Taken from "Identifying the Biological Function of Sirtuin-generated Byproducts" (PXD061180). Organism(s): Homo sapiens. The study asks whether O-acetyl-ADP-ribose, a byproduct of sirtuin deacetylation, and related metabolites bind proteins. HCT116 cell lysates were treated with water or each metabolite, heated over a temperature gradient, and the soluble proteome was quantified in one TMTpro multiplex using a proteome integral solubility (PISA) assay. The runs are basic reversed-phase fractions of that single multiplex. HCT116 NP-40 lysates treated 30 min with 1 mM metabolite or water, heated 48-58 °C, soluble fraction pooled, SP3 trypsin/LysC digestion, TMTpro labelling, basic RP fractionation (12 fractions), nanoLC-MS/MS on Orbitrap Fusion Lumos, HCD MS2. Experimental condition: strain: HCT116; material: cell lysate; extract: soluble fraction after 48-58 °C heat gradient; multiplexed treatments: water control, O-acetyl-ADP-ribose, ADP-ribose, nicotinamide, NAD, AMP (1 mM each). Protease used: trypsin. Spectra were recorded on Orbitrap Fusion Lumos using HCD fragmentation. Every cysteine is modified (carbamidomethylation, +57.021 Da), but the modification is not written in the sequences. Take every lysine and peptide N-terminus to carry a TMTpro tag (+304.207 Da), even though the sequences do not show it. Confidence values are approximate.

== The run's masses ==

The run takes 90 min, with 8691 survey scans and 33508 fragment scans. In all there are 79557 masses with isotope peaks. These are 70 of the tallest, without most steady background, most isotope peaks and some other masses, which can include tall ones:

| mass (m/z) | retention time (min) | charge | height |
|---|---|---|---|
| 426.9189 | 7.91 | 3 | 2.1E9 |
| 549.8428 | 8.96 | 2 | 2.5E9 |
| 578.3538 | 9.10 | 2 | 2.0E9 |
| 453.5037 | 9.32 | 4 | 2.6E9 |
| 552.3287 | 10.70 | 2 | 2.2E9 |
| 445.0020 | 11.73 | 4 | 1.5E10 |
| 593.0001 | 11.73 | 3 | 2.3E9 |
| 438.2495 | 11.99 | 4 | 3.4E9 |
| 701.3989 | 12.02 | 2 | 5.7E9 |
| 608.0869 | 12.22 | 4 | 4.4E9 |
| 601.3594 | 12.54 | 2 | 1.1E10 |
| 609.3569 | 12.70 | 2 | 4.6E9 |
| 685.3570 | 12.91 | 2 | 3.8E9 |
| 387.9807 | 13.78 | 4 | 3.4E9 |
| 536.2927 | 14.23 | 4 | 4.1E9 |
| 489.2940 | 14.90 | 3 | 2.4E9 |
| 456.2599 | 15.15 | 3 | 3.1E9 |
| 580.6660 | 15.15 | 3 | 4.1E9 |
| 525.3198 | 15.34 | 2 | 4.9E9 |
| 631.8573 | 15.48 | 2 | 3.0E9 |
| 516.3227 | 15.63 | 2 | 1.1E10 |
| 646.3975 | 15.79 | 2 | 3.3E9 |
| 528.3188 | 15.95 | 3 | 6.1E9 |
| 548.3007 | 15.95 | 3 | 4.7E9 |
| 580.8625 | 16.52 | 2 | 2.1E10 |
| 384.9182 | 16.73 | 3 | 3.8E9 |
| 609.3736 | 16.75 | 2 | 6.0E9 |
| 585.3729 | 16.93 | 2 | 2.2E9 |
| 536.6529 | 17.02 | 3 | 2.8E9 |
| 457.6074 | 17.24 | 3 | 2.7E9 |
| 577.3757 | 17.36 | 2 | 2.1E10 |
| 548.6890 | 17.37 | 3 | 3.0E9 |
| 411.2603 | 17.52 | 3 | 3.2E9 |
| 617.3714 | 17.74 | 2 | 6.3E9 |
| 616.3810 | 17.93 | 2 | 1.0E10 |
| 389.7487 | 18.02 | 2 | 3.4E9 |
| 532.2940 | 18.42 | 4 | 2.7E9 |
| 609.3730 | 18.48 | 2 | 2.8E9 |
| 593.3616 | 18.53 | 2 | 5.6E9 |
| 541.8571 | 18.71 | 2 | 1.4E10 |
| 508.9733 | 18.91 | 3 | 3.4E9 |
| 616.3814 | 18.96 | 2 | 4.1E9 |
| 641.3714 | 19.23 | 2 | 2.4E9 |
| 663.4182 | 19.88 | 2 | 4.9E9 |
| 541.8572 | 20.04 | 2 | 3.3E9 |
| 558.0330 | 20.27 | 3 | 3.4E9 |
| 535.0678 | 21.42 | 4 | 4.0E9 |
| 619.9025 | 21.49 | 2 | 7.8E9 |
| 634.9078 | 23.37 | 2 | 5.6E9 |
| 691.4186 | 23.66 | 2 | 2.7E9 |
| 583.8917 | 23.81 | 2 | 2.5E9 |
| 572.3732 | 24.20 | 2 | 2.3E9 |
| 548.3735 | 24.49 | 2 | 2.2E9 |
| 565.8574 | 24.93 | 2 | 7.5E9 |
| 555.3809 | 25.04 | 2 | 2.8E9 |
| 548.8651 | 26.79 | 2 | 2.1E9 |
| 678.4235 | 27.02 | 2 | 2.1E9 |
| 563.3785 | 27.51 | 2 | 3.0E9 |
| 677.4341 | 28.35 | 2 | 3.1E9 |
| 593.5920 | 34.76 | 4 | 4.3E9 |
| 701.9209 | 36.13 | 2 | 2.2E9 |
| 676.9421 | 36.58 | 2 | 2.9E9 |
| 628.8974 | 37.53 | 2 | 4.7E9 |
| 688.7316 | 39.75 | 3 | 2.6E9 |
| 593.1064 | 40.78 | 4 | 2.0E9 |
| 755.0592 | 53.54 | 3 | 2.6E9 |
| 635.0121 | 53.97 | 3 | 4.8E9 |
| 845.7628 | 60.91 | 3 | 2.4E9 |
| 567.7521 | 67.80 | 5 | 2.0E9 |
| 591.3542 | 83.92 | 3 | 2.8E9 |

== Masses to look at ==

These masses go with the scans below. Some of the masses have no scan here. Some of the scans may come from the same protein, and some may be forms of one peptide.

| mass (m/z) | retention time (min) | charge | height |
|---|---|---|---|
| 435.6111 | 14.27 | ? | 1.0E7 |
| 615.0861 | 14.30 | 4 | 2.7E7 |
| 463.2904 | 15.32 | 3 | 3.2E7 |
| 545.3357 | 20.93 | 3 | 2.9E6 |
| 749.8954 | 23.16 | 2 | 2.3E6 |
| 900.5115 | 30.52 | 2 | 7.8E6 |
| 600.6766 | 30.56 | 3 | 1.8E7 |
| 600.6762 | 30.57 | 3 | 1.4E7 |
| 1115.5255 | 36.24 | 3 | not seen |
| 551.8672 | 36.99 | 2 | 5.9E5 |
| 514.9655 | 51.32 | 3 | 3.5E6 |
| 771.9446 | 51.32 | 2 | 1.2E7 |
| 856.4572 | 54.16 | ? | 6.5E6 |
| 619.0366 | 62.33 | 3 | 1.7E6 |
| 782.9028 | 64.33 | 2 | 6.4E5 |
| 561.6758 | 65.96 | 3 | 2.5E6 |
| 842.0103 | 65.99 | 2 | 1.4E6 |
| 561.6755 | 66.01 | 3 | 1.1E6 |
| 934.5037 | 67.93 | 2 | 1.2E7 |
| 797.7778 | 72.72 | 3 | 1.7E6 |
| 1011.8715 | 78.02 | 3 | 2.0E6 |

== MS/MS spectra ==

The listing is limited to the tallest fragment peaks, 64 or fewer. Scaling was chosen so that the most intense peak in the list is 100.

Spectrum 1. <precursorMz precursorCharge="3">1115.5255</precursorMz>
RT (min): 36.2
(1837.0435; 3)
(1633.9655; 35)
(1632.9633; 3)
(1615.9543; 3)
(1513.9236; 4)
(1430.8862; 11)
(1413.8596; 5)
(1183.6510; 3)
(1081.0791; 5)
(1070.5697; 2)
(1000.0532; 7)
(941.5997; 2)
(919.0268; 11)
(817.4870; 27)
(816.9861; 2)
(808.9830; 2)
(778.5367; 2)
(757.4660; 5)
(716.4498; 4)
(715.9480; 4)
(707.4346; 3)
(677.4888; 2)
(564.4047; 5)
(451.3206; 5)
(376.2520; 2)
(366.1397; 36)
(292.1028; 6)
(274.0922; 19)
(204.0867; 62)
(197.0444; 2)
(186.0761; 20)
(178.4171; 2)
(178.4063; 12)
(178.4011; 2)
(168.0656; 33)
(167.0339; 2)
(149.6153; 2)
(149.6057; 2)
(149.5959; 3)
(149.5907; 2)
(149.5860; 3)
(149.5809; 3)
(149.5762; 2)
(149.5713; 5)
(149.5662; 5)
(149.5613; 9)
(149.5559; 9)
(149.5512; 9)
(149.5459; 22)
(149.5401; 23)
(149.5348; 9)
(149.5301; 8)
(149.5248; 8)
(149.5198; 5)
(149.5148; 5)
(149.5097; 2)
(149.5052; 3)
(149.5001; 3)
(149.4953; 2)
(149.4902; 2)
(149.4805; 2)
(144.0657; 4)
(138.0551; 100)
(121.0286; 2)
Identified fragments: 451.3206 y1 +K, 564.4047 y2 +L, 677.4888 y3 +I, 778.5367 y4 +T, 941.5997 y5 +Y, 376.2520 b1 +A, 138.0551 oxonium HexNAc fragment, 144.0657 oxonium HexNAc fragment, 168.0656 oxonium HexNAc-2H2O, 186.0761 oxonium HexNAc-H2O, 204.0867 oxonium HexNAc, 274.0922 oxonium NeuAc-H2O, 292.1028 oxonium NeuAc, 366.1397 oxonium HexHexNAc, 715.9480 Y0++, 817.4870 Y1++, 919.0268 Y2++, 1000.0532 Y3++, 1081.0791 Y4++, 1430.8862 Y0, 1633.9655 Y1, 1837.0435 Y2, 716.4498 Y0++ 13C
Call: AN(+1913.68)YTILK
Estimated confidence: 0.90
Protein: Desmocollin-2 (DSC2, Q02487)

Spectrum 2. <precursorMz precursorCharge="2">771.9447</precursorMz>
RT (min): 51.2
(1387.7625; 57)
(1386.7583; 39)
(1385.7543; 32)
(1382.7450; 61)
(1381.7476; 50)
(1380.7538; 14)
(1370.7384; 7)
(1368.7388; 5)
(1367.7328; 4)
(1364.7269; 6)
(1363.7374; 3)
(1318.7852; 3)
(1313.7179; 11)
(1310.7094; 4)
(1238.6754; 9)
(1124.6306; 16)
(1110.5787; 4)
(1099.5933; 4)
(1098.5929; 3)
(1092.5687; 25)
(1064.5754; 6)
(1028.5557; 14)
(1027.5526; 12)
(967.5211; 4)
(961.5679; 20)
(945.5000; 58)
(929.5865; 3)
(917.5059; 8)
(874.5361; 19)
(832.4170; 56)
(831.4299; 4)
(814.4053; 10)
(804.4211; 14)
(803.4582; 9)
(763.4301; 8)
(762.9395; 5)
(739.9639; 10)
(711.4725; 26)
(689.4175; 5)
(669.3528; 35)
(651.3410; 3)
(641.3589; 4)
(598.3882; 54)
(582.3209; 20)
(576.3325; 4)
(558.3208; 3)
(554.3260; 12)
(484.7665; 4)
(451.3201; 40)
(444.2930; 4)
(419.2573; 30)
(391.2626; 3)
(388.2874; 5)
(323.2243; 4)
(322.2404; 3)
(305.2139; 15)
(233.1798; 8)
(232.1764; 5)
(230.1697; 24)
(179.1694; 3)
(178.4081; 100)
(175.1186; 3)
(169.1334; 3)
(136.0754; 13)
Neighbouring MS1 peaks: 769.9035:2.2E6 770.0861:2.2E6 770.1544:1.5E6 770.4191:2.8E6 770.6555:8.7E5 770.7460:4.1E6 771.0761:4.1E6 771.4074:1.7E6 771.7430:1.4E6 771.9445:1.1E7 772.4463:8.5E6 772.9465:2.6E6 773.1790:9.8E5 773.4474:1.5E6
Identified fragments: 451.3201 y1 +K, 598.3882 y2 +F, 711.4725 y3 +I, 874.5361 y4 +Y, 961.5679 y5 +S, 1124.6306 y6 +Y, 419.2573 b1 +N, 582.3209 b2 +Y, 669.3528 b3 +S, 832.4170 b4 +Y, 945.5000 b5 +I, 1092.5687 b6 +F, 651.3410 b3-H2O, 814.4053 b4-H2O, 391.2626 a1, 554.3260 a2, 641.3589 a3, 804.4211 a4, 917.5059 a5, 1064.5754 a6, 762.9395 parent-H2O++, 763.4301 parent-NH3++, 136.0754 imm(Y), 305.2139 whole tag
Call: NYSYIFK
Estimated confidence: 0.99
Protein: Ras-related protein Rab-14 (RAB14, P61106)

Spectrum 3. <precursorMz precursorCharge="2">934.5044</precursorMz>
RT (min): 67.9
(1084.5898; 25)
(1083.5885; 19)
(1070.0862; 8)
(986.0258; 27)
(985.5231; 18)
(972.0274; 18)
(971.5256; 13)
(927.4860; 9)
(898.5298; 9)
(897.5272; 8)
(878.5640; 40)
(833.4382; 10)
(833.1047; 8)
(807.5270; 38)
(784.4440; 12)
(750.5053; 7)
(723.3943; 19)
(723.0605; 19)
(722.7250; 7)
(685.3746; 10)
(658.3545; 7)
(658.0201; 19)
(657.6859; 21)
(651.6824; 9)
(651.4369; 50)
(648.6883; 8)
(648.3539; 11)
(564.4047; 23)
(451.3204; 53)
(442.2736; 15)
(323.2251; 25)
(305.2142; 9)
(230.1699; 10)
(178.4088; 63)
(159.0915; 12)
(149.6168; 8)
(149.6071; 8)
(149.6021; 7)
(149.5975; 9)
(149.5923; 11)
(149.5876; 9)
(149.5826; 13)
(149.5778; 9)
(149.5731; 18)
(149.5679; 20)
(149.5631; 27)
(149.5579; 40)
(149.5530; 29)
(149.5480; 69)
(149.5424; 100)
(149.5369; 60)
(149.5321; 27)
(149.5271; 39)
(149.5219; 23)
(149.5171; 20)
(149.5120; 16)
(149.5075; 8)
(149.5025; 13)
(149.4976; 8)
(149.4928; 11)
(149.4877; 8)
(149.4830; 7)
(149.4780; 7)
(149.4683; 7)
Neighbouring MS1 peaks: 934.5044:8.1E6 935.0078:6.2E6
Identified fragments: none made
Call: not identified

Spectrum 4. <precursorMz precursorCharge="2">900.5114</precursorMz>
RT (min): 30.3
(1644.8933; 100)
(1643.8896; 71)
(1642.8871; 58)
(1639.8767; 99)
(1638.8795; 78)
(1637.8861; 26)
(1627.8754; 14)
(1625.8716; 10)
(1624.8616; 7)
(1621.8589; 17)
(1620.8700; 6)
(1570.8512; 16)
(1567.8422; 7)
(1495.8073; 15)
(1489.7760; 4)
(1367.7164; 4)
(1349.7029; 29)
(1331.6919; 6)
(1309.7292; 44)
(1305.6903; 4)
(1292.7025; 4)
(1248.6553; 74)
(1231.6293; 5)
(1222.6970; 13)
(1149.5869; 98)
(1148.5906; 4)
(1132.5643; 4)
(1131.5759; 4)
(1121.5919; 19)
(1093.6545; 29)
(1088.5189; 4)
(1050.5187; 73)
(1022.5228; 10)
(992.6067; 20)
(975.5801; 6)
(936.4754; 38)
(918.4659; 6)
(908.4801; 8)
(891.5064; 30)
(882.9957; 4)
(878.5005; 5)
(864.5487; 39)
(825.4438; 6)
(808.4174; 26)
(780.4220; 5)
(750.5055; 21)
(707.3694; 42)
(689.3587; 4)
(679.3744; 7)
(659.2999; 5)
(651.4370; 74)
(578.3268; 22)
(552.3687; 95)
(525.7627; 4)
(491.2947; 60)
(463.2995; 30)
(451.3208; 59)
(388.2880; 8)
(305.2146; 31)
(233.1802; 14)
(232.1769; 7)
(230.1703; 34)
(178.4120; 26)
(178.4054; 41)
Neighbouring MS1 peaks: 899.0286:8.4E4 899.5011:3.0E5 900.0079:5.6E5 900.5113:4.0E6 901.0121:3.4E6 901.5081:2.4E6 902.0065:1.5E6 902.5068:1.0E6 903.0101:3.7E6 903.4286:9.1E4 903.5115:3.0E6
Identified fragments: 451.3208 y1 +K, 552.3687 y2 +T, 651.4370 y3 +V, 750.5055 y4 +V, 864.5487 y5 +N, 992.6067 y6 +Q, 1093.6545 y7 +T, 1222.6970 y8 +E, 1309.7292 y9 +S, 491.2947 b1 +W, 578.3268 b2 +S, 707.3694 b3 +E, 808.4174 b4 +T, 936.4754 b5 +Q, 1050.5187 b6 +N, 1149.5869 b7 +V, 1248.6553 b8 +V, 1349.7029 b9 +T, 975.5801 y6-NH3, 1292.7025 y9-NH3, 689.3587 b3-H2O, 918.4659 b5-H2O, 1131.5759 b7-H2O, 1132.5643 b7-NH3, 1231.6293 b8-NH3, 1331.6919 b9-H2O, 463.2995 a1, 679.3744 a3, 780.4220 a4, 908.4801 a5, 1022.5228 a6, 1121.5919 a7, 891.5064 parent-H2O++, 305.2146 whole tag
Call: WSETQNVVTK
Estimated confidence: 0.99
Protein: Coiled-coil domain-containing protein 43 (CCDC43, Q96MW1)

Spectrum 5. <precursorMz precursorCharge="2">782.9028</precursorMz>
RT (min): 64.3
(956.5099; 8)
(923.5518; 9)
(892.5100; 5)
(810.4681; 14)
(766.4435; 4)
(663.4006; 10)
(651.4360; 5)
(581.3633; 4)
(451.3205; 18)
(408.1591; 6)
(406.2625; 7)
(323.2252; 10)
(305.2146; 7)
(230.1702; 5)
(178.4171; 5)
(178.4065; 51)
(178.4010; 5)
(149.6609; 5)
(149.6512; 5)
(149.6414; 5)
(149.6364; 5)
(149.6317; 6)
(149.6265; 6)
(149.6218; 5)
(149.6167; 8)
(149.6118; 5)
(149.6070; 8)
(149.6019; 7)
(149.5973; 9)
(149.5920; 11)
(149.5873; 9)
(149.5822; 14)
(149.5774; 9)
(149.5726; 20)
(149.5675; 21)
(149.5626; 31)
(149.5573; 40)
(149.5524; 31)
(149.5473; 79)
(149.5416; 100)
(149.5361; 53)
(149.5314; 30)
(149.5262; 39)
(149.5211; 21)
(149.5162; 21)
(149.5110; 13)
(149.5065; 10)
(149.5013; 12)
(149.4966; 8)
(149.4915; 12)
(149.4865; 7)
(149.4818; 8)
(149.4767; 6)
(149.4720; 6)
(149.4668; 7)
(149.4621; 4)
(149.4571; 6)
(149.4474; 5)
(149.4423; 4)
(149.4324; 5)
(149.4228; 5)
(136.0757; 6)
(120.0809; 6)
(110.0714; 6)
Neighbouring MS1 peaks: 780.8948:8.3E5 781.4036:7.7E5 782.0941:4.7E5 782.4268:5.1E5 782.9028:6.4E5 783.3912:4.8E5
Identified fragments: none made
Call: unassigned

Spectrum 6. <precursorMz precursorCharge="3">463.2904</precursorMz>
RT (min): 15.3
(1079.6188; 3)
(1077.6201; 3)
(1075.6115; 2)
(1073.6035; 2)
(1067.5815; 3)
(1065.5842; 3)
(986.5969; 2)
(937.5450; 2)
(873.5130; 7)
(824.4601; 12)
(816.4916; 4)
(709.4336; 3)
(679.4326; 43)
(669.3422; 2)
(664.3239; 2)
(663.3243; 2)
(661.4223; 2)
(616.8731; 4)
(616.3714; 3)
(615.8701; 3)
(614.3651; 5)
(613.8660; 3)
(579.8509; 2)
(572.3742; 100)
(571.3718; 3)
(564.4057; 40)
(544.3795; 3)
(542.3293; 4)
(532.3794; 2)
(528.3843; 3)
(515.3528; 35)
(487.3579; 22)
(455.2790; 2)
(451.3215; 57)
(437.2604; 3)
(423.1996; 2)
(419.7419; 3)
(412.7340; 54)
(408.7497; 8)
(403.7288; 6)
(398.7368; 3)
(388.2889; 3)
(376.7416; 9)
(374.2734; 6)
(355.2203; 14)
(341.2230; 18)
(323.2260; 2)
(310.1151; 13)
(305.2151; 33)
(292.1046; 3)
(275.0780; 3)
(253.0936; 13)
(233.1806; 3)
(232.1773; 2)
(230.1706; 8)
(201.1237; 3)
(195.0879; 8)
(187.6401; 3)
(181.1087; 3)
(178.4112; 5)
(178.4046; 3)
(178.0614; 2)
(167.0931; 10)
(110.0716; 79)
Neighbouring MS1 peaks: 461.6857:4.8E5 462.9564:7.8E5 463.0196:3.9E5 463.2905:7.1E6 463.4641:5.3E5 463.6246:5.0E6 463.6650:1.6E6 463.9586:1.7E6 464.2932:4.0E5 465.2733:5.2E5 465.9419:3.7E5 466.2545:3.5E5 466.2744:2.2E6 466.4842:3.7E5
Identified fragments: 451.3215 y1 +K, 564.4057 y2 +I, 679.4326 y3 +D, 816.4916 y4 +H, 408.7497 y4++, 873.5130 y5 +G, 437.2604 y5++, 986.5969 y6 +I, 515.3528 b2 +PI, 572.3742 b3 +G, 709.4336 b4 +H, 355.2203 b4++, 824.4601 b5 +D, 412.7340 b5++, 937.5450 b6 +I, 661.4223 y3-H2O, 403.7288 b5-H2O++, 374.2734 a1, 487.3579 a2, 544.3795 a3, 167.0931 GH-CO internal, 195.0879 GH internal, 253.0936 HD internal, 310.1151 GHD internal, 423.1996 IGHD internal, 110.0716 imm(H), 305.2151 whole tag
Call: PIGHDIK
Estimated confidence: 0.99
Protein: Gephyrin (GPHN, Q9NQX3)

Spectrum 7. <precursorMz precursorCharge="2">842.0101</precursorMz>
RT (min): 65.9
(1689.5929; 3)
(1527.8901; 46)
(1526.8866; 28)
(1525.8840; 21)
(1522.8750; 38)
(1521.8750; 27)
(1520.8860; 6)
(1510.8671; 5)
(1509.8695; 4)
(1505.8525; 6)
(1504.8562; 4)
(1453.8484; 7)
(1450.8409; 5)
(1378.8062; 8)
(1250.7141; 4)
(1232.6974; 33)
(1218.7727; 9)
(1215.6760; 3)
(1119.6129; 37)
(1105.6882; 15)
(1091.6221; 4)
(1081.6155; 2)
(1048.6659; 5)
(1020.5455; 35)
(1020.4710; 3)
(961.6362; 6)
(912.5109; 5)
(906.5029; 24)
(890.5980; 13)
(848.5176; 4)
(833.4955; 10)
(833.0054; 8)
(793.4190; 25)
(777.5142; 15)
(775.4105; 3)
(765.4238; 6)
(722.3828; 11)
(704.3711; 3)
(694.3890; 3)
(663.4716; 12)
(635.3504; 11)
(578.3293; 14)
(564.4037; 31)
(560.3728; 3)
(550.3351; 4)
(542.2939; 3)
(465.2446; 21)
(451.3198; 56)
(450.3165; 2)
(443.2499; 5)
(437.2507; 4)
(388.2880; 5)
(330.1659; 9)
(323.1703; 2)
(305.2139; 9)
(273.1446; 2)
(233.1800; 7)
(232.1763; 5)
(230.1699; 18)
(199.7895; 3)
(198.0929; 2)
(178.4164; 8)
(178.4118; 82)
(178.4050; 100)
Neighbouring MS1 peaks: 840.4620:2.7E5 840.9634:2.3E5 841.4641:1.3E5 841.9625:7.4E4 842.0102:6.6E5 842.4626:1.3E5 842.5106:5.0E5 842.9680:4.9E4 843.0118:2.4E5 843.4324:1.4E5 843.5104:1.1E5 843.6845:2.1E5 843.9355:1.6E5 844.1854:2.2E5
Identified fragments: 451.3198 y1 +K, 564.4037 y2 +I, 663.4716 y3 +V, 777.5142 y4 +N, 890.5980 y5 +L, 961.6362 y6 +A, 1048.6659 y7 +S, 1105.6882 y8 +G, 1218.7727 y9 +L, 465.2446 b1 +C, 578.3293 b2 +L, 635.3504 b3 +G, 722.3828 b4 +S, 793.4190 b5 +A, 906.5029 b6 +L, 1020.5455 b7 +N, 1119.6129 b8 +V, 1232.6974 b9 +I, 704.3711 b4-H2O, 775.4105 b5-H2O, 1215.6760 b9-NH3, 437.2507 a1, 550.3351 a2, 694.3890 a4, 765.4238 a5, 1091.6221 a8, 833.0054 parent-H2O++, 833.4955 parent-NH3++, 305.2139 whole tag
Call: CLGSALNVIK
Estimated confidence: 0.99
Protein: Synergin gamma (SYNRG, Q9UMZ2)

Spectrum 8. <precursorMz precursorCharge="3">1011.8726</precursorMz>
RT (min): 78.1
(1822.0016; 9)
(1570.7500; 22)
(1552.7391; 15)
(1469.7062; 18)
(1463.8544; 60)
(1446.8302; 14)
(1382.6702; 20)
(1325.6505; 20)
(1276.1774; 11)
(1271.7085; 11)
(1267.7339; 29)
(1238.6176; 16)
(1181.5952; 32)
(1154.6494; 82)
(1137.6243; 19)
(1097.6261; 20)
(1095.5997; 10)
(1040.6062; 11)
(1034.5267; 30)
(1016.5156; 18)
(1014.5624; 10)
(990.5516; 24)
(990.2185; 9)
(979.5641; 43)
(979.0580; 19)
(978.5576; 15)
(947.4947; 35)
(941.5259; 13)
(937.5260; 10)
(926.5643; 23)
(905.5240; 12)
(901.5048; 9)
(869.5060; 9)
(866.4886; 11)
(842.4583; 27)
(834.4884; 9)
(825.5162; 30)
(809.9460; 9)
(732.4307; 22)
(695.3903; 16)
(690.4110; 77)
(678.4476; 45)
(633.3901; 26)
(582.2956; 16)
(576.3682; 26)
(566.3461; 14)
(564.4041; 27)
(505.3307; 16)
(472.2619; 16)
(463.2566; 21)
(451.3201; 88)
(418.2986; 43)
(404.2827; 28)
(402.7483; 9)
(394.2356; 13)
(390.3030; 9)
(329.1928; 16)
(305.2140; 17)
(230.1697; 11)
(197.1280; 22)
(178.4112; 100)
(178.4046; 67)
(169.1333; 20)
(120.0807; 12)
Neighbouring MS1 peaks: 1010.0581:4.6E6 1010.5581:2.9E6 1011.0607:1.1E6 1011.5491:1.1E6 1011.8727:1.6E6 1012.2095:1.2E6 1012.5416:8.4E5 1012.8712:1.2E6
Identified fragments: 451.3201 y1 +K, 564.4041 y2 +L, 678.4476 y3 +N, 825.5162 y4 +F, 926.5643 y5 +T, 1040.6062 y6 +N, 1097.6261 y7 +G, 1154.6494 y8 +G, 1267.7339 y9 +I, 1463.8544 y11 +PV, 732.4307 y11++, 404.2827 b1 +V, 505.3307 b2 +T, 576.3682 b3 +A, 633.3901 b4 +G, 690.4110 b5 +G, 947.4947 b7 +PC, 1034.5267 b8 +S, 1181.5952 b9 +F, 1238.6176 b10 +G, 1325.6505 b11 +S, 1382.6702 b12 +G, 1469.7062 b13 +S, 1570.7500 b14 +T, 1137.6243 y8-NH3, 1446.8302 y11-NH3, 1016.5156 b8-H2O, 1552.7391 b14-H2O, 169.1333 PV-CO internal, 197.1280 PV internal, 120.0807 imm(F), 305.2140 whole tag
Call: VTAGGPCSFGSGSTPVIGGNTFNLK
Estimated confidence: 0.99
Protein: Protein jagged-1 (JAG1, P78504)

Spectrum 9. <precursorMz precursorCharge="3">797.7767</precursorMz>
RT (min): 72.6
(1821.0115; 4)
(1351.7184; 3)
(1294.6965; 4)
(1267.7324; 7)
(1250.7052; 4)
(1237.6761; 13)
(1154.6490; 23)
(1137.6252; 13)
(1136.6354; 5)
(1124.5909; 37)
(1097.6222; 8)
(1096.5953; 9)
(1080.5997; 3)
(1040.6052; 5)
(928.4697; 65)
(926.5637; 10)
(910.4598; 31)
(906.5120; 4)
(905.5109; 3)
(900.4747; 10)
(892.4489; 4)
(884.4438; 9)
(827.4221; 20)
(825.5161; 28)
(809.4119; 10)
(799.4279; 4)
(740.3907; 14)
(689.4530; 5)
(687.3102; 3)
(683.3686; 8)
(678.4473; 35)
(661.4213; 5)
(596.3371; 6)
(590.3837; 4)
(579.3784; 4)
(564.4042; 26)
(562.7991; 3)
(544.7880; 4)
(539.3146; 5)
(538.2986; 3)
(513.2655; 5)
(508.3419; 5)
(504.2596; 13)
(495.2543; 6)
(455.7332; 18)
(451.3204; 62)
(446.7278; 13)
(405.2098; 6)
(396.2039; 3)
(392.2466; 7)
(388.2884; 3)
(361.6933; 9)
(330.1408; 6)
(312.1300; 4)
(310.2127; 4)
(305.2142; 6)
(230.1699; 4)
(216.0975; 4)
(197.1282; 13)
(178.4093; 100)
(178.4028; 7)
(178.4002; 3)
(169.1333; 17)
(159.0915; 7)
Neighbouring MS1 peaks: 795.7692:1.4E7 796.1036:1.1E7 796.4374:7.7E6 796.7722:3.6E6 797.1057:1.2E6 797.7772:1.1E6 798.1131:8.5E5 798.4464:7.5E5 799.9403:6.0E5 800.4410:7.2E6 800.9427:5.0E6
Relative to scan 8, this peptide measures about 642.29 Da lighter. Recurring here: that scan's y2, y3, y4, y5, y6, y7, y8 and y9. Shifted by that mass: scan 8's b8 to 392.2466 (b1 here), b9 to 539.3146 (b2 here), b10 to 596.3371 (b3 here), b11 to 683.3686 (b4 here), b12 to 740.3907 (b5 here).
Identified fragments: 451.3204 y1 +K, 564.4042 y2 +L, 678.4473 y3 +N, 825.5161 y4 +F, 926.5637 y5 +T, 1040.6052 y6 +N, 1097.6222 y7 +G, 1154.6490 y8 +G, 1267.7324 y9 +I, 392.2466 b1 +S, 539.3146 b2 +F, 596.3371 b3 +G, 683.3686 b4 +S, 740.3907 b5 +G, 827.4221 b6 +S, 928.4697 b7 +T, 1124.5909 b9 +PV, 1237.6761 b10 +I, 1294.6965 b11 +G, 1351.7184 b12 +G, 661.4213 y3-NH3, 1080.5997 y7-NH3, 1136.6354 y8-H2O, 1137.6252 y8-NH3, 1250.7052 y9-NH3, 809.4119 b6-H2O, 910.4598 b7-H2O, 799.4279 a6, 900.4747 a7, 1096.5953 a9, 169.1333 PV-CO internal, 197.1282 PV internal, 216.0975 NT internal, 310.2127 PVI internal, 330.1408 GGNT internal, 538.2986 PVIGGN internal, 305.2142 whole tag
Call: SFGSGSTPVIGGNTFNLK
Estimated confidence: 0.99
Protein: Protein jagged-1 (JAG1, P78504)

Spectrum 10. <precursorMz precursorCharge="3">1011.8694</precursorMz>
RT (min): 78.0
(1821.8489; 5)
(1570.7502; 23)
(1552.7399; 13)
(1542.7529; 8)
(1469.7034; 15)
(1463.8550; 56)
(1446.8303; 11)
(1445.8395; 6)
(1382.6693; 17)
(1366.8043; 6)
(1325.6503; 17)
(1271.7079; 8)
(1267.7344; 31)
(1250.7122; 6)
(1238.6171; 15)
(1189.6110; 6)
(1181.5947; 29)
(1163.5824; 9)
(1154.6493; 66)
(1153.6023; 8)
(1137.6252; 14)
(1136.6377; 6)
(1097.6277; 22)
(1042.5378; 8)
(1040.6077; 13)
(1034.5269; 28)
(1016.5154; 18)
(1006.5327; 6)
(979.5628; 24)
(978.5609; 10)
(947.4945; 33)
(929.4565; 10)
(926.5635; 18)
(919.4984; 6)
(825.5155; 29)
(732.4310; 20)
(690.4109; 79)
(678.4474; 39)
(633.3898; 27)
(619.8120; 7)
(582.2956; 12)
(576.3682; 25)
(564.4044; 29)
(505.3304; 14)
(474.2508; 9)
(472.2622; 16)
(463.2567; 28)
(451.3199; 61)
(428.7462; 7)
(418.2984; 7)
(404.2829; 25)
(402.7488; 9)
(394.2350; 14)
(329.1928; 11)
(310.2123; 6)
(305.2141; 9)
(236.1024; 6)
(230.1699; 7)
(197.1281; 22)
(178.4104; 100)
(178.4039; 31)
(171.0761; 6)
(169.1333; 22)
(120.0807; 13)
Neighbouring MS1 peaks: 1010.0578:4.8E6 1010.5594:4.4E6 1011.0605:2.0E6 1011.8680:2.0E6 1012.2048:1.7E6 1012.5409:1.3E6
Same precursor as scan 8 and at about the same time. Shared peaks include scan 8's y4, y5, y6, y7, y8, y9, y11 and y11++.
Identified fragments: 451.3199 y1 +K, 564.4044 y2 +L, 678.4474 y3 +N, 825.5155 y4 +F, 926.5635 y5 +T, 1040.6077 y6 +N, 1097.6277 y7 +G, 1154.6493 y8 +G, 1267.7344 y9 +I, 1366.8043 y10 +V, 1463.8550 y11 +P, 732.4310 y11++, 404.2829 b1 +V, 505.3304 b2 +T, 576.3682 b3 +A, 633.3898 b4 +G, 690.4109 b5 +G, 947.4945 b7 +PC, 1034.5269 b8 +S, 1181.5947 b9 +F, 1238.6171 b10 +G, 1325.6503 b11 +S, 1382.6693 b12 +G, 1469.7034 b13 +S, 1570.7502 b14 +T, 1136.6377 y8-H2O, 1137.6252 y8-NH3, 1250.7122 y9-NH3, 1445.8395 y11-H2O, 1446.8303 y11-NH3, 1016.5154 b8-H2O, 1163.5824 b9-H2O, 1552.7399 b14-H2O, 919.4984 a7, 1006.5327 a8, 1153.6023 a9, 1542.7529 a14, 169.1333 PV-CO internal, 197.1281 PV internal, 310.2123 PVI internal, 120.0807 imm(F), 305.2141 whole tag
Call: VTAGGPCSFGSGSTPVIGGNTFNLK
Estimated confidence: 0.99
Protein: Protein jagged-1 (JAG1, P78504)

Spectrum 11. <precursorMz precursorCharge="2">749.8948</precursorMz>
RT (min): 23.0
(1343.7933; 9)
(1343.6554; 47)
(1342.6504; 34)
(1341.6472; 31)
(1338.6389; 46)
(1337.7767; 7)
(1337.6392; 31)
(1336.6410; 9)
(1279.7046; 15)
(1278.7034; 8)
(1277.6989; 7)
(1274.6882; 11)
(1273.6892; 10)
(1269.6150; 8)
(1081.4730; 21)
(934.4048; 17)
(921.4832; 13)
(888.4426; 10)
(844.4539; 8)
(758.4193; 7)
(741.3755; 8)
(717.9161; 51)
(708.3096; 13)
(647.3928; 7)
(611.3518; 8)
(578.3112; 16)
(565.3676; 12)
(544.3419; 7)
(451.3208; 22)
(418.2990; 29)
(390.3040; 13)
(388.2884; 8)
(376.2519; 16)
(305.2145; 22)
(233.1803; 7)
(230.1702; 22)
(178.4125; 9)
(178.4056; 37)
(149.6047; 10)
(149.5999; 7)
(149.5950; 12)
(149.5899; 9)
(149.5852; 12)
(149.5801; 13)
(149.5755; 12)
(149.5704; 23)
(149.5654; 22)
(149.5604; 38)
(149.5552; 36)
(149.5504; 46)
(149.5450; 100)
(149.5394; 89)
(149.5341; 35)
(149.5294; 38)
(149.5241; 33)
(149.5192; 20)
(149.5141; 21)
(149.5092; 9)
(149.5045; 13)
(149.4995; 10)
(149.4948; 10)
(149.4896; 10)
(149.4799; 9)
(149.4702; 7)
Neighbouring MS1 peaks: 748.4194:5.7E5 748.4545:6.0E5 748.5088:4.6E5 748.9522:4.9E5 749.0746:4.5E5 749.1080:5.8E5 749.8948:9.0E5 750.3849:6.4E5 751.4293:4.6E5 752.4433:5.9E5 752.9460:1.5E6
Identified fragments: 451.3208 y1 +K, 611.3518 y2 +C, 758.4193 y3 +F, 921.4832 y4 +Y, 376.2519 b1 +A, 578.3112 b3 +SD, 741.3755 b4 +Y, 888.4426 b5 +F, 305.2145 whole tag
Call: ASDYFCK
Estimated confidence: 0.90
Protein: Protein jagged-1 (JAG1, P78504)

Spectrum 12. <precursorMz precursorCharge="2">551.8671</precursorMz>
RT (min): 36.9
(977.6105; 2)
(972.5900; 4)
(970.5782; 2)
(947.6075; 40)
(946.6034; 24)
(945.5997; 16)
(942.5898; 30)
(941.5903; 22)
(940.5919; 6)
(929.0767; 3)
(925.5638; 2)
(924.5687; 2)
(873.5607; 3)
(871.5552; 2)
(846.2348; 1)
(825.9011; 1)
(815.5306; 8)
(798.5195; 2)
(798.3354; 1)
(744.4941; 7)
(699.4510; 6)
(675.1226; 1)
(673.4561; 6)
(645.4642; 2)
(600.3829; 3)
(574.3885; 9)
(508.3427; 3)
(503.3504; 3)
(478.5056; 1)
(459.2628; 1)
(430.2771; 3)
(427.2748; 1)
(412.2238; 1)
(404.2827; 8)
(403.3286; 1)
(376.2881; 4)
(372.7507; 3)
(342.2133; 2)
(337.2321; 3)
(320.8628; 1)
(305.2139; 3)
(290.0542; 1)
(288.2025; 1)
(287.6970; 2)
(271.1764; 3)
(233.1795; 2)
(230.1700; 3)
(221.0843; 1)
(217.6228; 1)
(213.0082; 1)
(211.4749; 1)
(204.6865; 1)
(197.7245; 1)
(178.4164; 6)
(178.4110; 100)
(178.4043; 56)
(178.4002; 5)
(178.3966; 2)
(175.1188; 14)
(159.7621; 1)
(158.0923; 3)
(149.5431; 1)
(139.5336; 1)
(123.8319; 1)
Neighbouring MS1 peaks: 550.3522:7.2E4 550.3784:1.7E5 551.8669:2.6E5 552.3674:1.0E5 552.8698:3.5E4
Identified fragments: 175.1188 y1 +R, 288.2025 y2 +L, 430.2771 y4 +AA, 600.3829 y6 +AV, 699.4510 y7 +V, 404.2827 b1 +V, 503.3504 b2 +V, 574.3885 b3 +A, 673.4561 b4 +V, 744.4941 b5 +A, 815.5306 b6 +A, 158.0923 y1-NH3, 271.1764 y2-NH3, 342.2133 y3-NH3, 376.2881 a1, 645.4642 a4, 305.2139 whole tag
Call: VVAVAALR
Estimated confidence: 0.99
Protein: BLOC-2 complex member HPS6 (HPS6, Q86YV9)

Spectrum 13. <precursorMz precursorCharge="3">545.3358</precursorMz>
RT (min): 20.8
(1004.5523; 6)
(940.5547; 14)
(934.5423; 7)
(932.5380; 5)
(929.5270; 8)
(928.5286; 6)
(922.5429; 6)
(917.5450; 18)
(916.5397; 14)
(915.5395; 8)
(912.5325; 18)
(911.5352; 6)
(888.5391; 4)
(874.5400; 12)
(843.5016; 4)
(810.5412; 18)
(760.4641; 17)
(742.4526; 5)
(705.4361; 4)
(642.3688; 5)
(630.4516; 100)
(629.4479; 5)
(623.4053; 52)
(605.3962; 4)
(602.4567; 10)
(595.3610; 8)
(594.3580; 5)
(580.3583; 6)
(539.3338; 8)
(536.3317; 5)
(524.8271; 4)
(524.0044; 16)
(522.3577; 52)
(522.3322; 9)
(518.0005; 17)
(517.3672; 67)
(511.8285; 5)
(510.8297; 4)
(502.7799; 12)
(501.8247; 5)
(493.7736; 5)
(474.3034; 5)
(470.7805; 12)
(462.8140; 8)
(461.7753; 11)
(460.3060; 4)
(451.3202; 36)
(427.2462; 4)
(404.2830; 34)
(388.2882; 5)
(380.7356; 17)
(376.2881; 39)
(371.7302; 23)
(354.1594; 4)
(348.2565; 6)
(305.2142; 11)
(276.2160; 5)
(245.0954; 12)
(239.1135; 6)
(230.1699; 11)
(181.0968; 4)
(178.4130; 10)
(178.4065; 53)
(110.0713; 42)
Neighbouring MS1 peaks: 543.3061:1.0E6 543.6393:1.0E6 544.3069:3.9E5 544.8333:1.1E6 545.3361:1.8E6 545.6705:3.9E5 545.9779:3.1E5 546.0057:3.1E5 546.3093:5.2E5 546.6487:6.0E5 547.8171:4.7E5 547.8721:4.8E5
Identified fragments: 451.3202 y1 +K, 522.3577 y2 +A, 623.4053 y3 +T, 760.4641 y4 +H, 380.7356 y4++, 1004.5523 y6 +PM(+15.99), 502.7799 y6++, 404.2830 b1 +V, 517.3672 b2 +L, 630.4516 b3 +I, 874.5400 b5 +PM(+15.99), 605.3962 y3-H2O, 742.4526 y4-H2O, 371.7302 y4-H2O++, 843.5016 y5-CH4SO, 940.5547 y6-CH4SO, 470.7805 y6-CH4SO++, 493.7736 y6-H2O++, 810.5412 b5-CH4SO, 376.2881 a1, 602.4567 a3, 524.0044 parent-CH4SO+++, 539.3338 parent-H2O+++, 239.1135 HT internal, 245.0954 PM(+15.99) internal, 110.0713 imm(H), 305.2142 whole tag
Call: VLIPM(+15.99)HTAK
Estimated confidence: 0.99
Protein: Serine/threonine-protein phosphatase 2A 56 kDa regulatory subunit alpha isoform (PPP2R5A, Q15172)

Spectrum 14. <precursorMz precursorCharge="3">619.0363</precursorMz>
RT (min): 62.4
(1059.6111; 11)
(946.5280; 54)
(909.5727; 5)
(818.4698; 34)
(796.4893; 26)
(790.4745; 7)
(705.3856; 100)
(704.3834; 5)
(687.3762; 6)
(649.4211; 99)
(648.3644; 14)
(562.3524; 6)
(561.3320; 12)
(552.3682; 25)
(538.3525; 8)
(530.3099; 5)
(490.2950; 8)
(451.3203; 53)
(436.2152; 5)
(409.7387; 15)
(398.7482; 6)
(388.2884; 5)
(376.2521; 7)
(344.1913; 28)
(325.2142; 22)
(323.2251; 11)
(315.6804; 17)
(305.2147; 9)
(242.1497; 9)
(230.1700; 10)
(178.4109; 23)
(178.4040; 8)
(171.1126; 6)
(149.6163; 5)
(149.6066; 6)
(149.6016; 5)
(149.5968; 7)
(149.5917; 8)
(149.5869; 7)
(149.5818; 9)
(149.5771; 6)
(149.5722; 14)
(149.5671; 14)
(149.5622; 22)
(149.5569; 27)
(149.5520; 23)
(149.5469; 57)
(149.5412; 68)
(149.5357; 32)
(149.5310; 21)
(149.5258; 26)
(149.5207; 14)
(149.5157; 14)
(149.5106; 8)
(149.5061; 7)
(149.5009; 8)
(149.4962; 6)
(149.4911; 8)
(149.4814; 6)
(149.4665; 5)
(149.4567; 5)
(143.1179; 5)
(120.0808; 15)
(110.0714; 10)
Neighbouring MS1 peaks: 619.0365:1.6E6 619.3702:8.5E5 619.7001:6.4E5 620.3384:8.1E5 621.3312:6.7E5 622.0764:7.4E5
Identified fragments: 451.3203 y1 +K, 552.3682 y2 +T, 649.4211 y3 +P, 325.2142 y3++, 796.4893 y4 +F, 398.7482 y4++, 909.5727 y5 +I, 376.2521 b1 +A, 490.2950 b3 +GG, 561.3320 b4 +A, 648.3644 b5 +S, 705.3856 b6 +G, 818.4698 b7 +L, 946.5280 b8 +Q, 1059.6111 b9 +I, 687.3762 b6-H2O, 790.4745 a7, 143.1179 GL-CO internal, 171.1126 GL internal, 242.1497 LQ internal, 120.0808 imm(F), 305.2147 whole tag
Call: AGGASGLQIFPTK
Estimated confidence: 0.99
Protein: Nuclear pore complex protein Nup214 (NUP214, P35658)

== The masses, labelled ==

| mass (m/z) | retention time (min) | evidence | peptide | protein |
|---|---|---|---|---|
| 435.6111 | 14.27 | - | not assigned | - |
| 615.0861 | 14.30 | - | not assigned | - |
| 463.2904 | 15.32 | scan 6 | PIGHDIK | GPHN |
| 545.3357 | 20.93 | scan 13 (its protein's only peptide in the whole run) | VLIPM(+15.99)HTAK | PPP2R5A (rests on one peptide) |
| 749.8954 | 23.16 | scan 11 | ASDYFCK | JAG1 |
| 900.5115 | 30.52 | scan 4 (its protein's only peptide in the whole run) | WSETQNVVTK | CCDC43 (rests on one peptide) |
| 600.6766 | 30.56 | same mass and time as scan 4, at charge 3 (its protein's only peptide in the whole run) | WSETQNVVTK | CCDC43 (rests on one peptide) |
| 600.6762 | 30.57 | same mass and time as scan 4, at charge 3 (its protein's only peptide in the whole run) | WSETQNVVTK | CCDC43 (rests on one peptide) |
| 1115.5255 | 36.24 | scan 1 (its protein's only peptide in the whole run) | AN(+1913.68)YTILK | DSC2 (rests on one peptide) |
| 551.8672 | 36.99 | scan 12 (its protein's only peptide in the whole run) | VVAVAALR | HPS6 (rests on one peptide) |
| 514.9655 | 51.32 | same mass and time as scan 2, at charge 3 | NYSYIFK | RAB14 |
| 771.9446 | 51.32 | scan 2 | NYSYIFK | RAB14 |
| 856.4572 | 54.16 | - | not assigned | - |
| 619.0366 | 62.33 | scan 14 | AGGASGLQIFPTK | NUP214 |
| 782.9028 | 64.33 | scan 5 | not assigned | - |
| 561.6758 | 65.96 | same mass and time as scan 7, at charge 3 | CLGSALNVIK | SYNRG |
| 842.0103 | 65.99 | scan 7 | CLGSALNVIK | SYNRG |
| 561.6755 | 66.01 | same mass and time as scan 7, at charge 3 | CLGSALNVIK | SYNRG |
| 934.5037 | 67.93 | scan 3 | not assigned | - |
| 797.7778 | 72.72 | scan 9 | SFGSGSTPVIGGNTFNLK | JAG1 |
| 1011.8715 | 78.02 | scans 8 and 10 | VTAGGPCSFGSGSTPVIGGNTFNLK | JAG1 |

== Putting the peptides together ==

- Scans 8, 9, 10 and 11: 3 peptides of Protein jagged-1 (JAG1, P78504). These scans cover residues 86-110 and 544-550 of its 1218 residues.